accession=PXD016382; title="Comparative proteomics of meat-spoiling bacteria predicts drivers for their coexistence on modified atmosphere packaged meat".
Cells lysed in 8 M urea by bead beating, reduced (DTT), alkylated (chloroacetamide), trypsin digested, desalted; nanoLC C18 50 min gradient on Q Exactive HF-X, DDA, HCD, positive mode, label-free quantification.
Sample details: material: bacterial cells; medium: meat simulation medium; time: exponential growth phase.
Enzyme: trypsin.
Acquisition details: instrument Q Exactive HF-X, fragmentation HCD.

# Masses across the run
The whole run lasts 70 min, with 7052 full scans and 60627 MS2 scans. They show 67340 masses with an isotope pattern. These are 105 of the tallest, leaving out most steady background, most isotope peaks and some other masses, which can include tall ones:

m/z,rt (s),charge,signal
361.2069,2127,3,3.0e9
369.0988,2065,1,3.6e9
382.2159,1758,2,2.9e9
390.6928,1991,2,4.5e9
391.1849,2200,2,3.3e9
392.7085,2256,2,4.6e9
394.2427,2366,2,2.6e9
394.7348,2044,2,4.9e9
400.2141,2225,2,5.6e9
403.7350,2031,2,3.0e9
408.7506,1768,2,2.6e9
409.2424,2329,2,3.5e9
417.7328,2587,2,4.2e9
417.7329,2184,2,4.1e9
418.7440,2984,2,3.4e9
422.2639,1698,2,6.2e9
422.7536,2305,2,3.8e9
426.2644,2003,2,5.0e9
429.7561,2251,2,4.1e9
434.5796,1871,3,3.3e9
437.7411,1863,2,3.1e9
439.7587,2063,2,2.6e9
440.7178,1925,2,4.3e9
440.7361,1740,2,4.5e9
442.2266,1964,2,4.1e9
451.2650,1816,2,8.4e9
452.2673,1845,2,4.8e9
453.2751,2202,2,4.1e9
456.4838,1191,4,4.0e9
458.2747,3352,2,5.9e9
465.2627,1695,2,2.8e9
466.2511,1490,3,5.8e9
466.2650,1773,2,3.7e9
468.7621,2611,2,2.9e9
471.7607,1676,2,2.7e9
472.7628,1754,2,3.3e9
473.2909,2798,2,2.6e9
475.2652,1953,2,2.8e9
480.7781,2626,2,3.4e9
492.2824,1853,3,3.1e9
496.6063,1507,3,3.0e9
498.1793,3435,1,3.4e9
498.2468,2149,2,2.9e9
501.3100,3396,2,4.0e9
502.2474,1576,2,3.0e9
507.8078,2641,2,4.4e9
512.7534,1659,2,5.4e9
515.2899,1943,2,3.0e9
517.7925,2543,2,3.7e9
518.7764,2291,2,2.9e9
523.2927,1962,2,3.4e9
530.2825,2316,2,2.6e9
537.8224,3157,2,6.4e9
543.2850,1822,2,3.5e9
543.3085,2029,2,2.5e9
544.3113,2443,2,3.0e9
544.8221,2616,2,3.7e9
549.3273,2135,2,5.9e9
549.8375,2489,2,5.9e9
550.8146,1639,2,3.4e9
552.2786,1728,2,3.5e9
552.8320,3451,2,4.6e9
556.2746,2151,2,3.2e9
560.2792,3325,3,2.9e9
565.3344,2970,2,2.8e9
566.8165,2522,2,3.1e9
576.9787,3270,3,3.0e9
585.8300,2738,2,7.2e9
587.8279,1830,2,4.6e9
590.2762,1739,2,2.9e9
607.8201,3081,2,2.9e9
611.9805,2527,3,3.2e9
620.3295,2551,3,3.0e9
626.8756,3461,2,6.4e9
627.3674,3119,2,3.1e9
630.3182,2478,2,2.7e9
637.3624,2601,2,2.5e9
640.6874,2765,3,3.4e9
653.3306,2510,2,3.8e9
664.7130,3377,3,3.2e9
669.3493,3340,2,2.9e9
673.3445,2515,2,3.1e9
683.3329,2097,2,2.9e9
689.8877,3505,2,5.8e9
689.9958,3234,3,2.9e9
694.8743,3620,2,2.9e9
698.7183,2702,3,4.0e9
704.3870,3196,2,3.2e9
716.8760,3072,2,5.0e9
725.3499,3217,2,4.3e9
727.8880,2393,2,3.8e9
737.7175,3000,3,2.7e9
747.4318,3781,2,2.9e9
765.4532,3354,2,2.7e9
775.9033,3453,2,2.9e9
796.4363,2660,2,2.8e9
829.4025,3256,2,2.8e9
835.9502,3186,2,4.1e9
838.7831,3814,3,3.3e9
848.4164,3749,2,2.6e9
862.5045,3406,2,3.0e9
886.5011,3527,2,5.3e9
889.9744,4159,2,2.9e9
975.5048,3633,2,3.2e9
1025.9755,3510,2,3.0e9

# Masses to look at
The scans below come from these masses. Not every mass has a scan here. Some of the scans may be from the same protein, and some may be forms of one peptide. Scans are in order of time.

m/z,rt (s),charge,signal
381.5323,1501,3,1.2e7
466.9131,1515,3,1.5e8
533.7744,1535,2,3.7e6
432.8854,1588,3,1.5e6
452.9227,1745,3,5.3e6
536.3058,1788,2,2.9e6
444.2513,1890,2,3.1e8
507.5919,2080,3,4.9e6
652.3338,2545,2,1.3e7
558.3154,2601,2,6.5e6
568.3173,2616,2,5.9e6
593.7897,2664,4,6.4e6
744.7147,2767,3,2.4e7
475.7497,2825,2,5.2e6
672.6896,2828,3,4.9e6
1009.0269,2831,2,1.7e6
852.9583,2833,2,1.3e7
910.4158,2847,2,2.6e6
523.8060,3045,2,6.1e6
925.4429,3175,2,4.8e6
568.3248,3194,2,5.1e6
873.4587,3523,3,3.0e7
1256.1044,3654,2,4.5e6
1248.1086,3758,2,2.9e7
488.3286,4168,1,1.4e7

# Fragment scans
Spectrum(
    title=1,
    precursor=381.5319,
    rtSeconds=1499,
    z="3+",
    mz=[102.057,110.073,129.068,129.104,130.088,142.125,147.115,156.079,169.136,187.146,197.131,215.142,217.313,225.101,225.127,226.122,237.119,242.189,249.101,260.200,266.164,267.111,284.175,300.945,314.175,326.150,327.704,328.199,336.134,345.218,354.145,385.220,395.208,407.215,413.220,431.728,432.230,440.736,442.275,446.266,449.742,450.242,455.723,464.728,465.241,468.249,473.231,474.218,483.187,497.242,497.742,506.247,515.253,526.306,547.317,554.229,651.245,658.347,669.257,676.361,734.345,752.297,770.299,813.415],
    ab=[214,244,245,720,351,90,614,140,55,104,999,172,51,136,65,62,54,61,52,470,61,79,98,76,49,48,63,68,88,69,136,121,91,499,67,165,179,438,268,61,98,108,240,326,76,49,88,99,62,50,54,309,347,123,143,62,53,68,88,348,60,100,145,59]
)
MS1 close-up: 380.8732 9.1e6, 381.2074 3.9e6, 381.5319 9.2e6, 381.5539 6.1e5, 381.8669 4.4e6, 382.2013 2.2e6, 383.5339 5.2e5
Ion assignments:
- 147.12: y1 +K
- 260.20: y2 +L
- 446.27: y4 +DA
- 267.11: b2 +HE
- 354.15: b3 +S
- 483.19: b4 +E
- 129.10: y1-H2O
- 130.09: y1-NH3
- 242.19: y2-H2O
- 249.10: b2-H2O
- 336.13: b3-H2O
- 326.15: a3
- 102.06: imm(E)
- 110.07: imm(H)
Ranking:
  HESETIDALK [very strong]

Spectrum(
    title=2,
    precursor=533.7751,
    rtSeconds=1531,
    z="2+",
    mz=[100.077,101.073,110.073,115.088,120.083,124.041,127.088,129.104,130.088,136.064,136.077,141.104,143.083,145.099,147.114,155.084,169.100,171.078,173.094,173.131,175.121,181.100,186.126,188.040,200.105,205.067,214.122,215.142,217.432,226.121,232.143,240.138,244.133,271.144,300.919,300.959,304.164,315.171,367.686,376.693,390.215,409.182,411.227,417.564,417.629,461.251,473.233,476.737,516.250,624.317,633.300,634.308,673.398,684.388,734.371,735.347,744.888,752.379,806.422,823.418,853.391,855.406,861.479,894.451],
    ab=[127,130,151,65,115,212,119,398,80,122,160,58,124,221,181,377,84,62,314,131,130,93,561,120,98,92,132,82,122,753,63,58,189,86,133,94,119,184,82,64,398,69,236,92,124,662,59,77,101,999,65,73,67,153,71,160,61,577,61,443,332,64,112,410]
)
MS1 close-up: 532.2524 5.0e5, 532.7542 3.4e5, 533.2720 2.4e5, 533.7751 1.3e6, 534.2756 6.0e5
Ion assignments:
- 175.12: y1 +R
- 232.14: y2 +G
- 390.22: y4 +GT
- 461.25: y5 +A
- 624.32: y6 +Y
- 752.38: y7 +Q
- 376.69: y7^2+
- 823.42: y8 +A
- 894.45: y9 +A
- 173.09: b2 +AT
- 244.13: b3 +A
- 315.17: b4 +A
- 734.37: y7-H2O
- 735.35: y7-NH3
- 367.69: y7-H2O^2+
- 155.08: b2-H2O
- 226.12: b3-H2O
- 145.10: a2
- 115.09: int(AA-CO)
- 143.08: int(AA)
- 200.11: int(AQ)
- 271.14: int(AAQ)
- 101.07: imm(Q)
- 136.08: imm(Y)
Ranking:
  ATAAQYAGTGR [moderate]

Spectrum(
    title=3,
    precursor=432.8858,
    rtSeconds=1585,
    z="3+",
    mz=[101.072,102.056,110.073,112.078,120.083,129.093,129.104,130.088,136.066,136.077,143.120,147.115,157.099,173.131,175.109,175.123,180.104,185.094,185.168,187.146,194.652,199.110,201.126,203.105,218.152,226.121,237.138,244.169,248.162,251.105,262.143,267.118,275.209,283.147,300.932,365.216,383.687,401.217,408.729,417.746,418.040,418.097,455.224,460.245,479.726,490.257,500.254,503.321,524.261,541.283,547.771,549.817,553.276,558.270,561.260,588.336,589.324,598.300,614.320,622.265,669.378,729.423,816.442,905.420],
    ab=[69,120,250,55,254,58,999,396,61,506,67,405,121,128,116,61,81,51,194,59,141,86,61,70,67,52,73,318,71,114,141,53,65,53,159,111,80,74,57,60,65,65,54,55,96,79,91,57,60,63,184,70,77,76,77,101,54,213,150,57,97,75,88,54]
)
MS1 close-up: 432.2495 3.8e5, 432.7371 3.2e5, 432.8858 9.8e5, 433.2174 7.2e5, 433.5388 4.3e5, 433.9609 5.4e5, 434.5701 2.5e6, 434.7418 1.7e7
Ion assignments:
- 147.12: y1 +K
- 541.28: y4 +EQH
- 669.38: y5 +K
- 816.44: y6 +F
- 408.73: y6^2+
- 490.26: y7^2+ +Y
- 547.77: y8^2+ +D
- 598.30: y9^2+ +T
- 203.11: b2 +TT
- 129.10: y1-H2O
- 130.09: y1-NH3
- 524.26: y4-NH3
- 262.14: y4-H2O^2+
- 185.09: b2-H2O
- 175.11: a2
- 101.07: imm(Q)
- 102.06: imm(E)
- 110.07: imm(H)
- 120.08: imm(F)
- 136.08: imm(Y)
Ranking:
  TTDYFKEQHK [very strong]

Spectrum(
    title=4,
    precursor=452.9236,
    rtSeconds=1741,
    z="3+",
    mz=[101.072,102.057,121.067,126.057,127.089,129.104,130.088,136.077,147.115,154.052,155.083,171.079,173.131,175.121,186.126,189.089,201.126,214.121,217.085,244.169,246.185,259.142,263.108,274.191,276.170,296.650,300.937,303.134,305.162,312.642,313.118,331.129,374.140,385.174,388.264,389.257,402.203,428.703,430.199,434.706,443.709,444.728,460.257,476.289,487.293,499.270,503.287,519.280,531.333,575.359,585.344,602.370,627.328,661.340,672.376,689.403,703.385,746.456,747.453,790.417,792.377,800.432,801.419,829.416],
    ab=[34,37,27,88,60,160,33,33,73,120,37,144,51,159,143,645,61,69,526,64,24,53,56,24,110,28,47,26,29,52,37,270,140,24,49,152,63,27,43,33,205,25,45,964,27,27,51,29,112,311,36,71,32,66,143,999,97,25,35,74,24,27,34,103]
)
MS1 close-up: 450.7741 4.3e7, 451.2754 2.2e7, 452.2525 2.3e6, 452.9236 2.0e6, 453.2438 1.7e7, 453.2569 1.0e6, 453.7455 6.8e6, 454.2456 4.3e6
Ion assignments:
- 175.12: y1 +R
- 274.19: y2 +V
- 531.33: y5 +GSL
- 602.37: y6 +A
- 499.27: b4
- 627.33: b5 +Q
- 585.34: y6-NH3
- 305.16: b5-H2O^2+
- 102.06: a1
- 101.07: imm(Q)
Ranking:
  ERVNQQAGSLVR [strong]
Probable second peptide in the scan: SENVSITR, 2+, precursor 453.24. Ions: b2 217.09, y2 276.17, b3 331.13, y3 389.26, b4 430.20, y4 476.29, y5 575.36, y6 689.40

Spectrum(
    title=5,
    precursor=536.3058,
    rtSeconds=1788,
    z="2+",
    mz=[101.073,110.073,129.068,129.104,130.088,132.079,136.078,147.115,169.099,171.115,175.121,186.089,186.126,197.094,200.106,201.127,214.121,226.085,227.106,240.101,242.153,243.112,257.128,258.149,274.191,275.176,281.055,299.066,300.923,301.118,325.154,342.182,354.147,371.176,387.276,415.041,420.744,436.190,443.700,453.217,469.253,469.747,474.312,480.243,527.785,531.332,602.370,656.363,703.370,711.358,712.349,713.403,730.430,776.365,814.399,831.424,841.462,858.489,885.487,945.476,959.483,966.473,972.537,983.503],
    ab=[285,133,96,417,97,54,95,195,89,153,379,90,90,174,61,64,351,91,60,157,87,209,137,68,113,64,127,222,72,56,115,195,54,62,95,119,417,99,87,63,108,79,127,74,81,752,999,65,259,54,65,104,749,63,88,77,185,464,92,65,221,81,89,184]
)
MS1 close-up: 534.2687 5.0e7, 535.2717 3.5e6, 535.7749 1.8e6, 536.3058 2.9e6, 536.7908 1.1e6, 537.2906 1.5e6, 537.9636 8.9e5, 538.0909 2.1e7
Compared with scan 4, the neutral mass is about 285.15 Da lighter. Shared peaks include scan 4's y1, y2, y5 and y6. Shifted by that mass: that scan's b4 to 214.12 (b2 here), b5 to 342.18 (b3 here).
Ion assignments:
- 175.12: y1 +R
- 274.19: y2 +V
- 387.28: y3 +L
- 474.31: y4 +S
- 531.33: y5 +G
- 602.37: y6 +A
- 730.43: y7 +Q
- 858.49: y8 +Q
- 972.54: y9 +N
- 214.12: b2 +VN
- 342.18: b3 +Q
- 713.40: y7-NH3
- 841.46: y8-NH3
- 420.74: y8-H2O^2+
- 197.09: b2-NH3
- 325.15: b3-NH3
- 453.22: b4-NH3
- 186.13: a2
- 129.07: int(AG)
- 200.11: int(QA)
- 201.13: int(SL)
- 243.11: int(NQ)
- 257.13: int(QQ)
- 258.15: int(GSL)
- 101.07: imm(Q)
Ranking:
  VNQQAGSLVR [very strong]

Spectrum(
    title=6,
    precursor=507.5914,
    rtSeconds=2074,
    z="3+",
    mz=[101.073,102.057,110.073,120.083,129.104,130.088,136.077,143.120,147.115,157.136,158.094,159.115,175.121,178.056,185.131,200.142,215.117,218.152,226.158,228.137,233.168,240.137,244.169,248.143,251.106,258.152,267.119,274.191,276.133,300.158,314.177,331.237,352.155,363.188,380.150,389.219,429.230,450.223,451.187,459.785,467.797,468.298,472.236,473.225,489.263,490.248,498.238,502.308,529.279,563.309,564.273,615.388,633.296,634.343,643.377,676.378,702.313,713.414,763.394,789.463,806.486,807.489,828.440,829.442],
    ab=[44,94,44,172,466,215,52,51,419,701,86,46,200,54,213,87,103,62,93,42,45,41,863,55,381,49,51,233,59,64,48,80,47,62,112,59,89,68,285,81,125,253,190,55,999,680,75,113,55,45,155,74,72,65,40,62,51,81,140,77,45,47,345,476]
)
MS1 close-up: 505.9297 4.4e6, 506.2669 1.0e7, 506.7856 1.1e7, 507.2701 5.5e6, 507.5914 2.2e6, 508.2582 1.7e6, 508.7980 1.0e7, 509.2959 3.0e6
Ion assignments: no assignments
Ranking: unknown

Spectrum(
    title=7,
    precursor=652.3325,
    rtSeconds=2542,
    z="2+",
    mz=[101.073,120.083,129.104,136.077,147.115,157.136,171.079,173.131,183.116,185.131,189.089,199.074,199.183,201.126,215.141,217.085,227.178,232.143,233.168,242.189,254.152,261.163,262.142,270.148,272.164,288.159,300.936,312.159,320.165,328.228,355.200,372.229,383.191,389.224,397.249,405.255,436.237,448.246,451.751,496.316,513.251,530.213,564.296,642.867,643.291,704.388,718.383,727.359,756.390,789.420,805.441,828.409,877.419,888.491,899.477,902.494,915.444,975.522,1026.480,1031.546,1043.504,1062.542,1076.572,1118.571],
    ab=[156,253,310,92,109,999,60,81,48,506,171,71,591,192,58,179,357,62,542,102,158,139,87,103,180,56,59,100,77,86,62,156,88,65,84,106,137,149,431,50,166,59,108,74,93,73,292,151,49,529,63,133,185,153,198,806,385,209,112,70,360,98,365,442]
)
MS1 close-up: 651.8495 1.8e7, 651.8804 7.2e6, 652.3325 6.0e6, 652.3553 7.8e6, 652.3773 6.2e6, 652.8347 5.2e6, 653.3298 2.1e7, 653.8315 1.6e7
Ion assignments:
- 232.14: y2 +GR
- 436.24: y4 +GF
- 564.30: y5 +Q
- 727.36: y6 +Y
- 828.41: y7 +T
- 915.44: y8 +S
- 1043.50: y9 +Q
- 261.16: b2 +FI
- 389.22: b3 +Q
- 1026.48: y9-NH3
- 513.25: y9-H2O^2+
- 233.17: a2
- 101.07: imm(Q)
- 120.08: imm(F)
- 136.08: imm(Y)
Ranking:
  FIQSTYQGFGR [very strong]
Probable second peptide in the scan: LLTSVAGNVSVDK, 2+, precursor 651.88. Ions: y1 147.12, b2 227.18, y2 262.14, b3 328.23, y4 448.25, y7 718.38, y8 789.42, y9 888.49, y10 975.52, y11 1076.57

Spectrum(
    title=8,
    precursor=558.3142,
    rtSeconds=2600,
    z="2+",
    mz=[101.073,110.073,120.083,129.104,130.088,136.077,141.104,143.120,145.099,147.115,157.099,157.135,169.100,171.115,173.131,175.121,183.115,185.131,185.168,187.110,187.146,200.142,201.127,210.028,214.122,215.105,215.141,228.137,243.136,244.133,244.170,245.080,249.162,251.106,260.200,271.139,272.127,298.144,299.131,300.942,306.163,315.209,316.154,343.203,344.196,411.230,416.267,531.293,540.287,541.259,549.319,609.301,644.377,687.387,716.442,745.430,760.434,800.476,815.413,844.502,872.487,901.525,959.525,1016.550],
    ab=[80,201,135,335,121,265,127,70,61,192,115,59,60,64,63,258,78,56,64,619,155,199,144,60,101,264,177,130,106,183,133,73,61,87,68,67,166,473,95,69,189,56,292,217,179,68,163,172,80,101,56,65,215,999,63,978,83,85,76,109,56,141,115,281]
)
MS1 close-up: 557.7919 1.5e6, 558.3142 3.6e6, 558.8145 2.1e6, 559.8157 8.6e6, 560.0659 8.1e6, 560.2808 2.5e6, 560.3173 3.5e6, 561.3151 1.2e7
Ion assignments:
- 175.12: y1 +R
- 416.27: y3 +LQ
- 687.39: y6 +PSS
- 344.20: y6^2+
- 800.48: y7 +L
- 901.53: y8 +T
- 215.11: b2 +DV
- 316.15: b3 +T
- 298.14: b3-H2O
- 411.23: b4-H2O
- 187.11: a2
- 272.13: int(PSS)
- 101.07: imm(Q)
Ranking:
  DVTLPSSLQR [moderate]

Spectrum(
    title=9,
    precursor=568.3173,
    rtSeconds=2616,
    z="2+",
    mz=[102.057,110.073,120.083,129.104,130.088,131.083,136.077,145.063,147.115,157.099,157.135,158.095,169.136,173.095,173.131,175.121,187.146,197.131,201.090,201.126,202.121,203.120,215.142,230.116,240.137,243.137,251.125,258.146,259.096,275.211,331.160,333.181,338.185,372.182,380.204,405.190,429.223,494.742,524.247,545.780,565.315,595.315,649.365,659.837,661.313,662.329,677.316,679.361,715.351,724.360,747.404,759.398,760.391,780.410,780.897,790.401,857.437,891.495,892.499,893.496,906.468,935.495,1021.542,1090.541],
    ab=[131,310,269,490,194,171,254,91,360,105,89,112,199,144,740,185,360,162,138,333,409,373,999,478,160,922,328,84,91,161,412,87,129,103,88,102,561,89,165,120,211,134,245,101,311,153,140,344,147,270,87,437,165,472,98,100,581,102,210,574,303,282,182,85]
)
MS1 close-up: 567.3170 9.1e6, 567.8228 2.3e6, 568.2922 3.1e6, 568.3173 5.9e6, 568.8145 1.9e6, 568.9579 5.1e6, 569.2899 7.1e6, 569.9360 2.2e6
Ion assignments:
- 175.12: y1 +R
- 565.32: y5
- 679.36: y6 +N
- 780.41: y7 +T
- 893.50: y8 +L
- 243.14: b2 +LE
- 158.10: y1-NH3
- 662.33: y6-NH3
- 215.14: a2
- 102.06: imm(E)
- 136.08: imm(Y)
Ranking:
  LELTNGGYIR [very strong]

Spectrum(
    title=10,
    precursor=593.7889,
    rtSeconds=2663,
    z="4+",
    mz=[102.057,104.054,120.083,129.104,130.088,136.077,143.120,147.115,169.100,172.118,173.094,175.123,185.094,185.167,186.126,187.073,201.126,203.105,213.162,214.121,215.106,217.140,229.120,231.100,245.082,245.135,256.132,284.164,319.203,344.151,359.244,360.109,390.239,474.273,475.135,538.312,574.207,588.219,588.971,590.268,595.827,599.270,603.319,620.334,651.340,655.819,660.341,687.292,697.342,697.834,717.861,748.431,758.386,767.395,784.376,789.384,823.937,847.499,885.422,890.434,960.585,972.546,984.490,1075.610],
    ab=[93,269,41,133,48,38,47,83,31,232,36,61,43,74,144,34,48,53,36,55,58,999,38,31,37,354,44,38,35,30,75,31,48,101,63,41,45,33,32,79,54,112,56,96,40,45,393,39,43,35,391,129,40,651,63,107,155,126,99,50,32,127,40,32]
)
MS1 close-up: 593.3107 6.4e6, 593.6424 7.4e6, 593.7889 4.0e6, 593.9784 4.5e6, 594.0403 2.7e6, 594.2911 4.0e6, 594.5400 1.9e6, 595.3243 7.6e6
Ion assignments:
- 175.12: y1 +R
- 359.24: y3 +AI
- 474.27: y4 +D
- 603.32: y5 +E
- 660.34: y6 +G
- 789.38: y7 +E
- 890.43: y8 +T
- 599.27: b10^2+
- 655.82: b11^2+ +I
- 885.42: b16^2+
- 590.27: b10-H2O^2+
- 102.06: a1
- 104.05: imm(M)
Ranking:
  EQHKDIEMDAITATEGEDAIR [strong]
Probable second peptide in the scan: MLVDEDDIVKTEATAK, 3+, precursor 593.31. Ions: y1 147.12, b2 245.14, y3 319.20, y4 390.24, y6 620.33, y7 748.43, y8 847.50, y9 960.59, y10 1075.61

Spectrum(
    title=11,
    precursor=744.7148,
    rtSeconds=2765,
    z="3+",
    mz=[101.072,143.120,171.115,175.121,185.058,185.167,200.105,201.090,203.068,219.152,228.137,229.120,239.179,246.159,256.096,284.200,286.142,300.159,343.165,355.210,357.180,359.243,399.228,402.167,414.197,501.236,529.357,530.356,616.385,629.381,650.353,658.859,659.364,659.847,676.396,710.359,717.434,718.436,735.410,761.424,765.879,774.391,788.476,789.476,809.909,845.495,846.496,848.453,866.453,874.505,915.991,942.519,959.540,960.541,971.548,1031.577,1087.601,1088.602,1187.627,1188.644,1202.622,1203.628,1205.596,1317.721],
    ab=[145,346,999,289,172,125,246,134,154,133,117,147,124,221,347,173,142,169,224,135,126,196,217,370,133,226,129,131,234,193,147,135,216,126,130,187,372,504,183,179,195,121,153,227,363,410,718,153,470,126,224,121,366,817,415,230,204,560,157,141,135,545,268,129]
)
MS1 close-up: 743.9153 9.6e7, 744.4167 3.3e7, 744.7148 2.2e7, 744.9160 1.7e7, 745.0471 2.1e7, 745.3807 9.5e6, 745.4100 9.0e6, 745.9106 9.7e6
Ion assignments:
- 355.21: y3 +HAK
- 676.40: y6 +HLA
- 848.45: y8 +GD
- 710.36: y13^2+
- 774.39: y14^2+ +Q
- 809.91: y15^2+ +A
- 866.45: y16^2+ +L
- 915.99: y17^2+ +V
- 203.07: b2 +DS
- 402.17: b4 +AQ
- 501.24: b5 +V
- 659.36: y6-NH3
- 765.88: y14-NH3^2+
- 185.06: b2-H2O
- 256.10: b3-H2O
- 284.20: int(VLA)
- 101.07: imm(Q)
Ranking:
  DSAQVLAQTINQDGDHLAHAK [strong]

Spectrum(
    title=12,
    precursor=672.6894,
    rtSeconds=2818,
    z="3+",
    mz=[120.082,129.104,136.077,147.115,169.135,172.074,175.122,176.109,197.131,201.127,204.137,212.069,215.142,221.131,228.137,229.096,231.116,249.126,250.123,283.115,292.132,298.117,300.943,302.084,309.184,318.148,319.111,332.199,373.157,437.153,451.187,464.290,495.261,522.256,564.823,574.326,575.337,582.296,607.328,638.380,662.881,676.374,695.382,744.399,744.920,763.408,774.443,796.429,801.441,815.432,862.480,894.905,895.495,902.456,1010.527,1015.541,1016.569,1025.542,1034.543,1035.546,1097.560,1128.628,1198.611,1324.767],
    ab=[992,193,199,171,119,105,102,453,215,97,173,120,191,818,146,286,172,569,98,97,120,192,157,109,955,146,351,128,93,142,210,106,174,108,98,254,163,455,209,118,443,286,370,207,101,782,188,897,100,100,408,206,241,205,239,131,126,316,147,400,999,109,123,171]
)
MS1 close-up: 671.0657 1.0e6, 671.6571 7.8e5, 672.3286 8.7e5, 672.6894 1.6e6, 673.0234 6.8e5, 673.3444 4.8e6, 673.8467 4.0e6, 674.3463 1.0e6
Ion assignments:
- 175.12: y1 +R
- 607.33: y5
- 815.43: y7 +AH
- 902.46: y8 +S
- 1015.54: y9 +L
- 1128.63: y10 +L
- 564.82: y10^2+
- 1324.77: y12 +PV
- 662.88: y12^2+
- 744.40: y13^2+ +Y
- 801.44: y14^2+ +N
- 229.10: b2 +NN
- 212.07: b2-NH3
- 298.12: b3-H2O
- 1097.56: b10-NH3
- 136.08: imm(Y)
Ranking:
  NNSVNYPVLLSAHPTYAR [very strong]
Probable second peptide in the scan: FTSDVTLSYQGK, 2+, precursor 673.34. Ions: y1 147.12, y2 204.14, b2 249.13, y3 332.20, b4 451.19, y4 495.26, y5 582.30, y6 695.38, y7 796.43, y8 895.50, y9 1010.53, y11 1198.61

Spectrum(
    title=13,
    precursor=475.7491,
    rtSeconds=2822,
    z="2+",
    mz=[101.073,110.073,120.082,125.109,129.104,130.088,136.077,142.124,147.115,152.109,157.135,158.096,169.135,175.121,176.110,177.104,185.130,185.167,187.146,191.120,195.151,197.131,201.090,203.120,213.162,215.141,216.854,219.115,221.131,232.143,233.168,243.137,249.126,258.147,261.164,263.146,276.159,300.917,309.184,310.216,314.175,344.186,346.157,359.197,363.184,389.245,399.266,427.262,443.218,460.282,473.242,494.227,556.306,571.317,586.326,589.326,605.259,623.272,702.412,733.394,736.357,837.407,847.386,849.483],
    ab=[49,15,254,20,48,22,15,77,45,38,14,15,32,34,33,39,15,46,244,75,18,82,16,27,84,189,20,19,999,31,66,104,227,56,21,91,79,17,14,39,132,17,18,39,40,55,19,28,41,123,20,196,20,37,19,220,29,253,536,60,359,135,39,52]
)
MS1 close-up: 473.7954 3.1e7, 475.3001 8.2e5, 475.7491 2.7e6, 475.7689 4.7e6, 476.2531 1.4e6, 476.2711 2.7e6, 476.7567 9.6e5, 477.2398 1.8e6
Ion assignments:
- 175.12: y1 +R
- 232.14: y2 +G
- 363.18: y3 +M
- 494.23: y4 +M
- 623.27: y5 +E
- 736.36: y6 +L
- 837.41: y7 +T
- 215.14: b2 +LT
- 158.10: y1-NH3
- 346.16: y3-NH3
- 605.26: y5-H2O
- 197.13: b2-H2O
- 310.22: b3-H2O
- 187.15: a2
- 344.19: int(TLE)
Ranking:
  LTLEMMGR [very strong]
Probable second peptide in the scan: AFFLNPDK, 2+, precursor 476.26. Ions: y1 147.12, b2 219.12, y3 359.20, y4 473.24, y5 586.33, y6 733.39

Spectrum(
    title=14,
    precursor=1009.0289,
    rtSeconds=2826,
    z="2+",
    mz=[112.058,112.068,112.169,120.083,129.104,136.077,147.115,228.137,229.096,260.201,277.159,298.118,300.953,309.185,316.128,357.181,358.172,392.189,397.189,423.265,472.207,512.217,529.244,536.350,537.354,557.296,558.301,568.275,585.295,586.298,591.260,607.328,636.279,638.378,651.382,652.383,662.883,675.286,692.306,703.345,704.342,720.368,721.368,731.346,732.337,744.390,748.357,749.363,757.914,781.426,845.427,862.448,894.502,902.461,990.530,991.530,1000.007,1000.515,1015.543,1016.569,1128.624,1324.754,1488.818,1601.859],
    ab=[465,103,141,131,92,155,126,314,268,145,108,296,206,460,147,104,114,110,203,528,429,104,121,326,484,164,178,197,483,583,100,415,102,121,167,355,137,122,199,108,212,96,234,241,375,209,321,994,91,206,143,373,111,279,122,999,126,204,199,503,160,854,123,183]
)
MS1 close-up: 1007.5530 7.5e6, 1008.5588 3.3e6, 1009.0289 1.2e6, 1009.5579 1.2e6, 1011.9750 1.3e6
Ion assignments:
- 607.33: y5
- 744.39: y6 +H
- 902.46: y8 +SA
- 1015.54: y9 +L
- 1128.62: y10 +L
- 1324.75: y12 +PV
- 662.88: y12^2+
- 1601.86: y14 +NY
- 229.10: b2 +NN
- 316.13: b3 +S
- 529.24: b5 +VN
- 692.31: b6 +Y
- 298.12: b3-H2O
- 397.19: b4-H2O
- 512.22: b5-NH3
- 675.29: b6-NH3
- 1000.01: p-NH3^2+
- 136.08: imm(Y)
- 1000.52: p-NH3^2+ isotope
Ranking:
  NNSVNYPVLLSAHPTYAR isolated at M+1 [very strong]

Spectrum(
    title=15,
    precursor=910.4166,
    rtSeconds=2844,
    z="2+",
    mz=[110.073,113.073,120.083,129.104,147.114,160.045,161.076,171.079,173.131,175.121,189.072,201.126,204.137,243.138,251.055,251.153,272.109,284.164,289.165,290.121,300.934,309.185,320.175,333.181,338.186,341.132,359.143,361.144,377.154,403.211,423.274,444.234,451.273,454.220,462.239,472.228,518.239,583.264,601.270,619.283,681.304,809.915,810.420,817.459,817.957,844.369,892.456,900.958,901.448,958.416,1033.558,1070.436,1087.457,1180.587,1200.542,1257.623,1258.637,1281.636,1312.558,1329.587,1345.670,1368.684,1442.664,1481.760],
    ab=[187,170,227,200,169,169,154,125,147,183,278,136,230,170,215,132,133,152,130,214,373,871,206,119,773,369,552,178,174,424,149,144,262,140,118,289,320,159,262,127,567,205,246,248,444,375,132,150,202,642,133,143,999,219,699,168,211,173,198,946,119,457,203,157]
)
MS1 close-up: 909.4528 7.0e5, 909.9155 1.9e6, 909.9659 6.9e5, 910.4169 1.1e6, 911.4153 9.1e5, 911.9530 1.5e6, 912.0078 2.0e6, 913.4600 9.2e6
Ion assignments:
- 175.12: y1 +R
- 289.17: y2 +N
- 403.21: y3 +N
- 518.24: y4 +D
- 681.30: y5 +Y
- 844.37: y6 +Y
- 958.42: y7 +N
- 1087.46: y8 +E
- 1200.54: y9 +I
- 1329.59: y10 +E
- 1442.66: y11 +I
- 189.07: b2 +GM
- 290.12: b3 +T
- 377.15: b4 +S
- 619.28: b6 +IE
- 1070.44: y8-NH3
- 1312.56: y10-NH3
- 272.11: b3-H2O
- 359.14: b4-H2O
- 472.23: b5-H2O
- 601.27: b6-H2O
- 161.08: a2
- 173.13: int(SI-CO)
- 201.13: int(SI)
- 243.14: int(IE)
Ranking:
  GMTSIEIENYYDNNR isolated at M+1 [very strong]

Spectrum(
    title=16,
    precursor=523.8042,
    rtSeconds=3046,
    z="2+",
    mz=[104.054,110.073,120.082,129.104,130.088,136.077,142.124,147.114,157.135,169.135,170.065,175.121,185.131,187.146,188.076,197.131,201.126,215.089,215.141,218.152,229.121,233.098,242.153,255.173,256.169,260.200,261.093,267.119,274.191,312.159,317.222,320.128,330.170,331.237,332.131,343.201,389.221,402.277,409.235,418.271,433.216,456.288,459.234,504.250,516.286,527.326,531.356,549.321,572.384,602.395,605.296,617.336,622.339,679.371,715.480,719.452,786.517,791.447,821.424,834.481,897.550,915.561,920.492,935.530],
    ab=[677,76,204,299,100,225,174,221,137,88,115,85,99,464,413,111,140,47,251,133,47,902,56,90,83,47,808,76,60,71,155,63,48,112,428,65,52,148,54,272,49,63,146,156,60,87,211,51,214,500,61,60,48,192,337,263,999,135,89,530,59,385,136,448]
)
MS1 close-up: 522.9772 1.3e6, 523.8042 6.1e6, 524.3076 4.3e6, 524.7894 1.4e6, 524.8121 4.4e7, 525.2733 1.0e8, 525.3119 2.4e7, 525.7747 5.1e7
Ion assignments:
- 147.11: y1 +K
- 260.20: y2 +I
- 317.22: y3 +G
- 418.27: y4 +T
- 531.36: y5 +L
- 602.40: y6 +A
- 715.48: y7 +L
- 786.52: y8 +A
- 915.56: y9 +E
- 261.09: b2 +ME
- 332.13: b3 +A
- 129.10: y1-H2O
- 130.09: y1-NH3
- 897.55: y9-H2O
- 233.10: a2
- 157.14: int(AL-CO)
- 185.13: int(AL)
- 187.15: int(LT-CO)
- 197.13: int(LT-H2O)
- 215.14: int(LT)
- 256.17: int(ALA)
- 343.20: int(ALTG)
- 104.05: imm(M)
Ranking:
  MEALALTGIK [moderate]

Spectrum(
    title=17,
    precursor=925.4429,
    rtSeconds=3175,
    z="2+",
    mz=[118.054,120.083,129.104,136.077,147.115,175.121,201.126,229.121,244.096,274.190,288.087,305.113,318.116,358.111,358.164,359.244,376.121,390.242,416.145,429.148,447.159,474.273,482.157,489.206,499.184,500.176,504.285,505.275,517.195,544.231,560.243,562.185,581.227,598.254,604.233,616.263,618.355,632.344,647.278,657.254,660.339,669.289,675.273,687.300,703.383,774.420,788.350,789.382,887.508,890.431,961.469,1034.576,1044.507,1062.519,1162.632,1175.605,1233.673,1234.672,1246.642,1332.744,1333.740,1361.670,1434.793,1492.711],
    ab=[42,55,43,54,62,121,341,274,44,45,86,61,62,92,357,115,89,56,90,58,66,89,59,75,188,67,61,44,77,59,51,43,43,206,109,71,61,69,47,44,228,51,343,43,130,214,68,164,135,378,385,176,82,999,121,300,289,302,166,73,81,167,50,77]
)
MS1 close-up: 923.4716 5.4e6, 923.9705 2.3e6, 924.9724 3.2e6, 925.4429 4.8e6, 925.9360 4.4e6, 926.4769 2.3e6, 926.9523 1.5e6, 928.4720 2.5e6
Against scan 10, this peptide measures about 522.26 Da lighter. The peaks in common include that scan's y1, y3, y4, y6, y7 and y8.
Ion assignments:
- 175.12: y1 +R
- 359.24: y3 +AI
- 474.27: y4 +D
- 660.34: y6 +GE
- 789.38: y7 +E
- 890.43: y8 +T
- 961.47: y9 +A
- 1062.52: y10 +T
- 1175.61: y11 +I
- 1246.64: y12 +A
- 1361.67: y13 +D
- 1492.71: y14 +M
- 229.12: b2 +DI
- 358.16: b3 +E
- 489.21: b4 +M
- 604.23: b5 +D
- 675.27: b6 +A
- 1044.51: y10-H2O
- 201.13: a2
- 647.28: a6
- 318.12: int(MDA)
- 358.11: int(EMD-H2O)
- 376.12: int(EMD)
- 447.16: int(EMDA)
Ranking:
  DIEMDAITATEGEDAIR [very strong]

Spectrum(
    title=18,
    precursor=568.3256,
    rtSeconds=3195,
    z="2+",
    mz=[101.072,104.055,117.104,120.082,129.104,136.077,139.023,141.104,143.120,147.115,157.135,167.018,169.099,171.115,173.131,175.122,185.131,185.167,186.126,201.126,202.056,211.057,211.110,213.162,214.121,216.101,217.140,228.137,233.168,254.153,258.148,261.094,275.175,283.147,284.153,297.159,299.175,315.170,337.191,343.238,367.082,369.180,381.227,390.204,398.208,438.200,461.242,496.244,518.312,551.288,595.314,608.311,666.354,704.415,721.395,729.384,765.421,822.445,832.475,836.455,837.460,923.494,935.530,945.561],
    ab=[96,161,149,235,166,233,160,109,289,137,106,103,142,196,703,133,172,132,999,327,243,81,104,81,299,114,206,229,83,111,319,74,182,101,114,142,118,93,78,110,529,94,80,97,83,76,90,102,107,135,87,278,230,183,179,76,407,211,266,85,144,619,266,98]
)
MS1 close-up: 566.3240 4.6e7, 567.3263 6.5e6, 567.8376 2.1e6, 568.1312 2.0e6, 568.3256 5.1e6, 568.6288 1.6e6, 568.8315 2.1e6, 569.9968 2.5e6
Ion assignments:
- 147.12: y1 +K
- 496.24: y4 +DFS
- 595.31: y5 +V
- 666.35: y6 +A
- 765.42: y7 +V
- 935.53: y9 +GI
- 201.13: b2 +SL
- 258.15: b3 +G
- 129.10: y1-H2O
- 173.13: a2
- 120.08: imm(F)
Ranking:
  SLGIVAVDFSK [strong]

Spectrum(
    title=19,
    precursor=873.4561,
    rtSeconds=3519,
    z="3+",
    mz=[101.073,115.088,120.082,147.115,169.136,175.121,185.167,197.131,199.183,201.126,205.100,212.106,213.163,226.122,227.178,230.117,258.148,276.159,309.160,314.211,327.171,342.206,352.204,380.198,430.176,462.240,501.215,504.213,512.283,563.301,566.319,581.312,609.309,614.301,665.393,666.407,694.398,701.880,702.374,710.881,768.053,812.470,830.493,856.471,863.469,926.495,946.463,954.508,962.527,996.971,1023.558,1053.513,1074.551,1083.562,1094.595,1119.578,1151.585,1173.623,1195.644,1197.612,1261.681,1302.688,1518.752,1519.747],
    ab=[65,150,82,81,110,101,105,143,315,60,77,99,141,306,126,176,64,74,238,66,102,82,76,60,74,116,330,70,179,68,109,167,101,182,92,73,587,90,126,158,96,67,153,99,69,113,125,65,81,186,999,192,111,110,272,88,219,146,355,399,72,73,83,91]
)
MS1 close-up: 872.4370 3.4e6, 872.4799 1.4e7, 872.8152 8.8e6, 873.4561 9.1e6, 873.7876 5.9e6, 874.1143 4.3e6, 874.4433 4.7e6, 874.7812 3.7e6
Ion assignments:
- 175.12: y1 +R
- 566.32: y4 +MFL
- 665.39: y5 +V
- 1023.56: y8 +PNF
- 512.28: y8^2+
- 1094.60: y9 +A
- 1195.64: y10 +T
- 710.88: y12^2+ +PQ
- 230.12: b2 +TQ
- 581.31: b5 +ITH
- 694.40: b6 +I
- 954.51: b8 +PY
- 1083.56: b9 +E
- 1197.61: b10 +N
- 701.88: y12-H2O^2+
- 702.37: y12-NH3^2+
- 212.11: b2-H2O
- 563.30: b5-H2O
- 226.12: int(PQ)
- 309.16: int(PQT-H2O)
- 327.17: int(PQT)
- 352.20: int(ITH)
- 504.21: int(PYEN)
- 609.31: int(PQTAPN)
- 101.07: imm(Q)
- 120.08: imm(F)
Ranking:
  TQITHIPYENPQTAPNFVMFLR isolated at M+1 [very strong]

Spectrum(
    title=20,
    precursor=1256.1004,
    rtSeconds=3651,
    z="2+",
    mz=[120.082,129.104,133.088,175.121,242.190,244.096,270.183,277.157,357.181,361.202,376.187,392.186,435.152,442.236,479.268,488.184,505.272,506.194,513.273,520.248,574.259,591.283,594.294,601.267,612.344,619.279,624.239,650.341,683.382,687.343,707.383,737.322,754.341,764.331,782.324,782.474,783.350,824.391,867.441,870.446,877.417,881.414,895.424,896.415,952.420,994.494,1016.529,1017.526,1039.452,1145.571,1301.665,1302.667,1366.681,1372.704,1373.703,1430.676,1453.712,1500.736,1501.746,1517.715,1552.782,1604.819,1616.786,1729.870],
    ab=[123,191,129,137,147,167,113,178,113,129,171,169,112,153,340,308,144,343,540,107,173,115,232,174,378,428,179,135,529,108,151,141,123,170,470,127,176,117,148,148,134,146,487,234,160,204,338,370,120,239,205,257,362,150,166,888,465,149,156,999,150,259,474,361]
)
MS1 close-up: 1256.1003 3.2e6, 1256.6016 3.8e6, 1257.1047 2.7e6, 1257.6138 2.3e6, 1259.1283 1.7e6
Ion assignments:
- 479.27: y4
- 594.29: y5 +D
- 707.38: y6 +L
- 870.45: y7 +Y
- 1430.68: y12
- 1517.72: y13 +S
- 1616.79: y14 +V
- 1729.87: y15 +L
- 244.10: b3 +AGD
- 506.19: b5 +FD
- 619.28: b6 +L
- 895.42: b8 +YL
- 994.49: b9 +V
- 129.10: y1-H2O
- 1366.68: y12-CH4SO
- 1453.71: y13-CH4SO
- 1552.78: y14-CH4SO
- 488.18: b5-H2O
- 601.27: b6-H2O
- 764.33: b7-H2O
- 877.42: b8-H2O
- 591.28: a6
- 867.44: a8
- 277.16: int(LY)
- 392.19: int(DLY)
- 505.27: int(DLYL)
- 120.08: imm(F)
Ranking:
  AGDFDLYLVSPQTSM(+15.99)YLDGFQK [strong]

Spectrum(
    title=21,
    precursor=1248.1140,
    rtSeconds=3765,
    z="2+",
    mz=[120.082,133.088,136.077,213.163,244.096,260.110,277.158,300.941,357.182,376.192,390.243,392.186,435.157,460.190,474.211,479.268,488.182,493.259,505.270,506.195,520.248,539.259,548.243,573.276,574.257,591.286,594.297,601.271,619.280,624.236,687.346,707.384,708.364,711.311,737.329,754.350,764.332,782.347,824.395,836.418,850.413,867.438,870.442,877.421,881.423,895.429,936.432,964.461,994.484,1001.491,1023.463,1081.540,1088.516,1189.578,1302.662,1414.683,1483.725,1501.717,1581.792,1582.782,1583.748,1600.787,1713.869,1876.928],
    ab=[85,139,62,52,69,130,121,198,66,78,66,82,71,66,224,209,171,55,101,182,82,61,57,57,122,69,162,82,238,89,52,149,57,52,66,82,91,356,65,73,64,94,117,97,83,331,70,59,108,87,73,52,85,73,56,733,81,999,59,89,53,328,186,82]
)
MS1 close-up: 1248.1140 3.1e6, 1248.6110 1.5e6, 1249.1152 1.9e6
Compared with scan 20, this peptide measures about 15.97 Da lighter. Recurring here: scan 20's b3, b5, b6, b8, y4, y5, y6 and y7. Moved by the same mass: that scan's y12 to 1414.68, y13 to 1501.72, y14 to 1600.79, y15 to 1713.87.
Ion assignments:
- 479.27: y4
- 594.30: y5 +D
- 707.38: y6 +L
- 870.44: y7 +Y
- 1001.49: y8 +M
- 1088.52: y9 +S
- 1189.58: y10 +T
- 1414.68: y12 +PQ
- 1501.72: y13 +S
- 1600.79: y14 +V
- 1713.87: y15 +L
- 1876.93: y16 +Y
- 244.10: b3 +AGD
- 506.20: b5 +FD
- 619.28: b6 +L
- 782.35: b7 +Y
- 895.43: b8 +L
- 1081.54: b10 +VS
- 1483.73: y13-H2O
- 1582.78: y14-H2O
- 1583.75: y14-NH3
- 488.18: b5-H2O
- 601.27: b6-H2O
- 764.33: b7-H2O
- 877.42: b8-H2O
- 591.29: a6
- 754.35: a7
- 867.44: a8
- 213.16: int(LV)
- 277.16: int(LY)
- 376.19: int(FDL)
- 390.24: int(LYL)
- 392.19: int(DLY)
- 435.16: int(GDFD)
- 505.27: int(DLYL)
- 539.26: int(FDLY)
- 120.08: imm(F)
- 136.08: imm(Y)
Ranking:
  AGDFDLYLVSPQTSMYLDGFQK [very strong]

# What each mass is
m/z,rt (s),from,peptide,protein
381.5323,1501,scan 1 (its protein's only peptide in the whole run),HESETIDALK,metE (rests on one peptide)
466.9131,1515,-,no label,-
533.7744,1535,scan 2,ATAAQYAGTGR (uncertain),-
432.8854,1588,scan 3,TTDYFKEQHK,PTS cellobiose transporter subunit IIB (A0AB35FY55)
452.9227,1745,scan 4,ERVNQQAGSLVR,rqcH
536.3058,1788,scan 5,VNQQAGSLVR,rqcH
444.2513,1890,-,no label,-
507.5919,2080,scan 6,no label,-
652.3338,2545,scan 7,FIQSTYQGFGR,rqcH
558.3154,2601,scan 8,DVTLPSSLQR (uncertain),"Leucine-rich repeat protein (A0ABS7V0Y4), if the peptide is right"
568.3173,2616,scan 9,LELTNGGYIR,rqcH
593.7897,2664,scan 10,EQHKDIEMDAITATEGEDAIR,PTS cellobiose transporter subunit IIB (A0AB35FY55)
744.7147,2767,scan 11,DSAQVLAQTINQDGDHLAHAK,rqcH
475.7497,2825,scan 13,LTLEMMGR,rqcH
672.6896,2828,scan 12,NNSVNYPVLLSAHPTYAR,rqcH
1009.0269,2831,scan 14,NNSVNYPVLLSAHPTYAR isolated at M+1,rqcH
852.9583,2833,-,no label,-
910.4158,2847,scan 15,GMTSIEIENYYDNNR isolated at M+1,rqcH
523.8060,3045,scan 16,MEALALTGIK (uncertain),-
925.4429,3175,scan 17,DIEMDAITATEGEDAIR,PTS cellobiose transporter subunit IIB (A0AB35FY55)
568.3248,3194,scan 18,SLGIVAVDFSK,Leucine-rich repeat protein (A0ABS7V0Y4)
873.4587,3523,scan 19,TQITHIPYENPQTAPNFVMFLR isolated at M+1,rqcH
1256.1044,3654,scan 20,AGDFDLYLVSPQTSM(+15.99)YLDGFQK,PTS cellobiose transporter subunit IIB (A0AB35FY55)
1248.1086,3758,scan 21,AGDFDLYLVSPQTSMYLDGFQK,PTS cellobiose transporter subunit IIB (A0AB35FY55)
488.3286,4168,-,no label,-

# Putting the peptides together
- Scans 3, 10, 17, 20 and 21: 4 peptides of PTS cellobiose transporter subunit IIB (KII88_03070, A0AB35FY55). These scans cover residues 21-69 of its 104 residues.
- Scans 4, 5, 7, 9, 11, 12, 13, 14, 15 and 19: 9 peptides of Rqc2 homolog RqcH (rqcH, A0AB35FWZ1). These scans cover residues 41-80, 118-125, 197-228, 284-295, 341-355 and 422-431 of its 565 residues.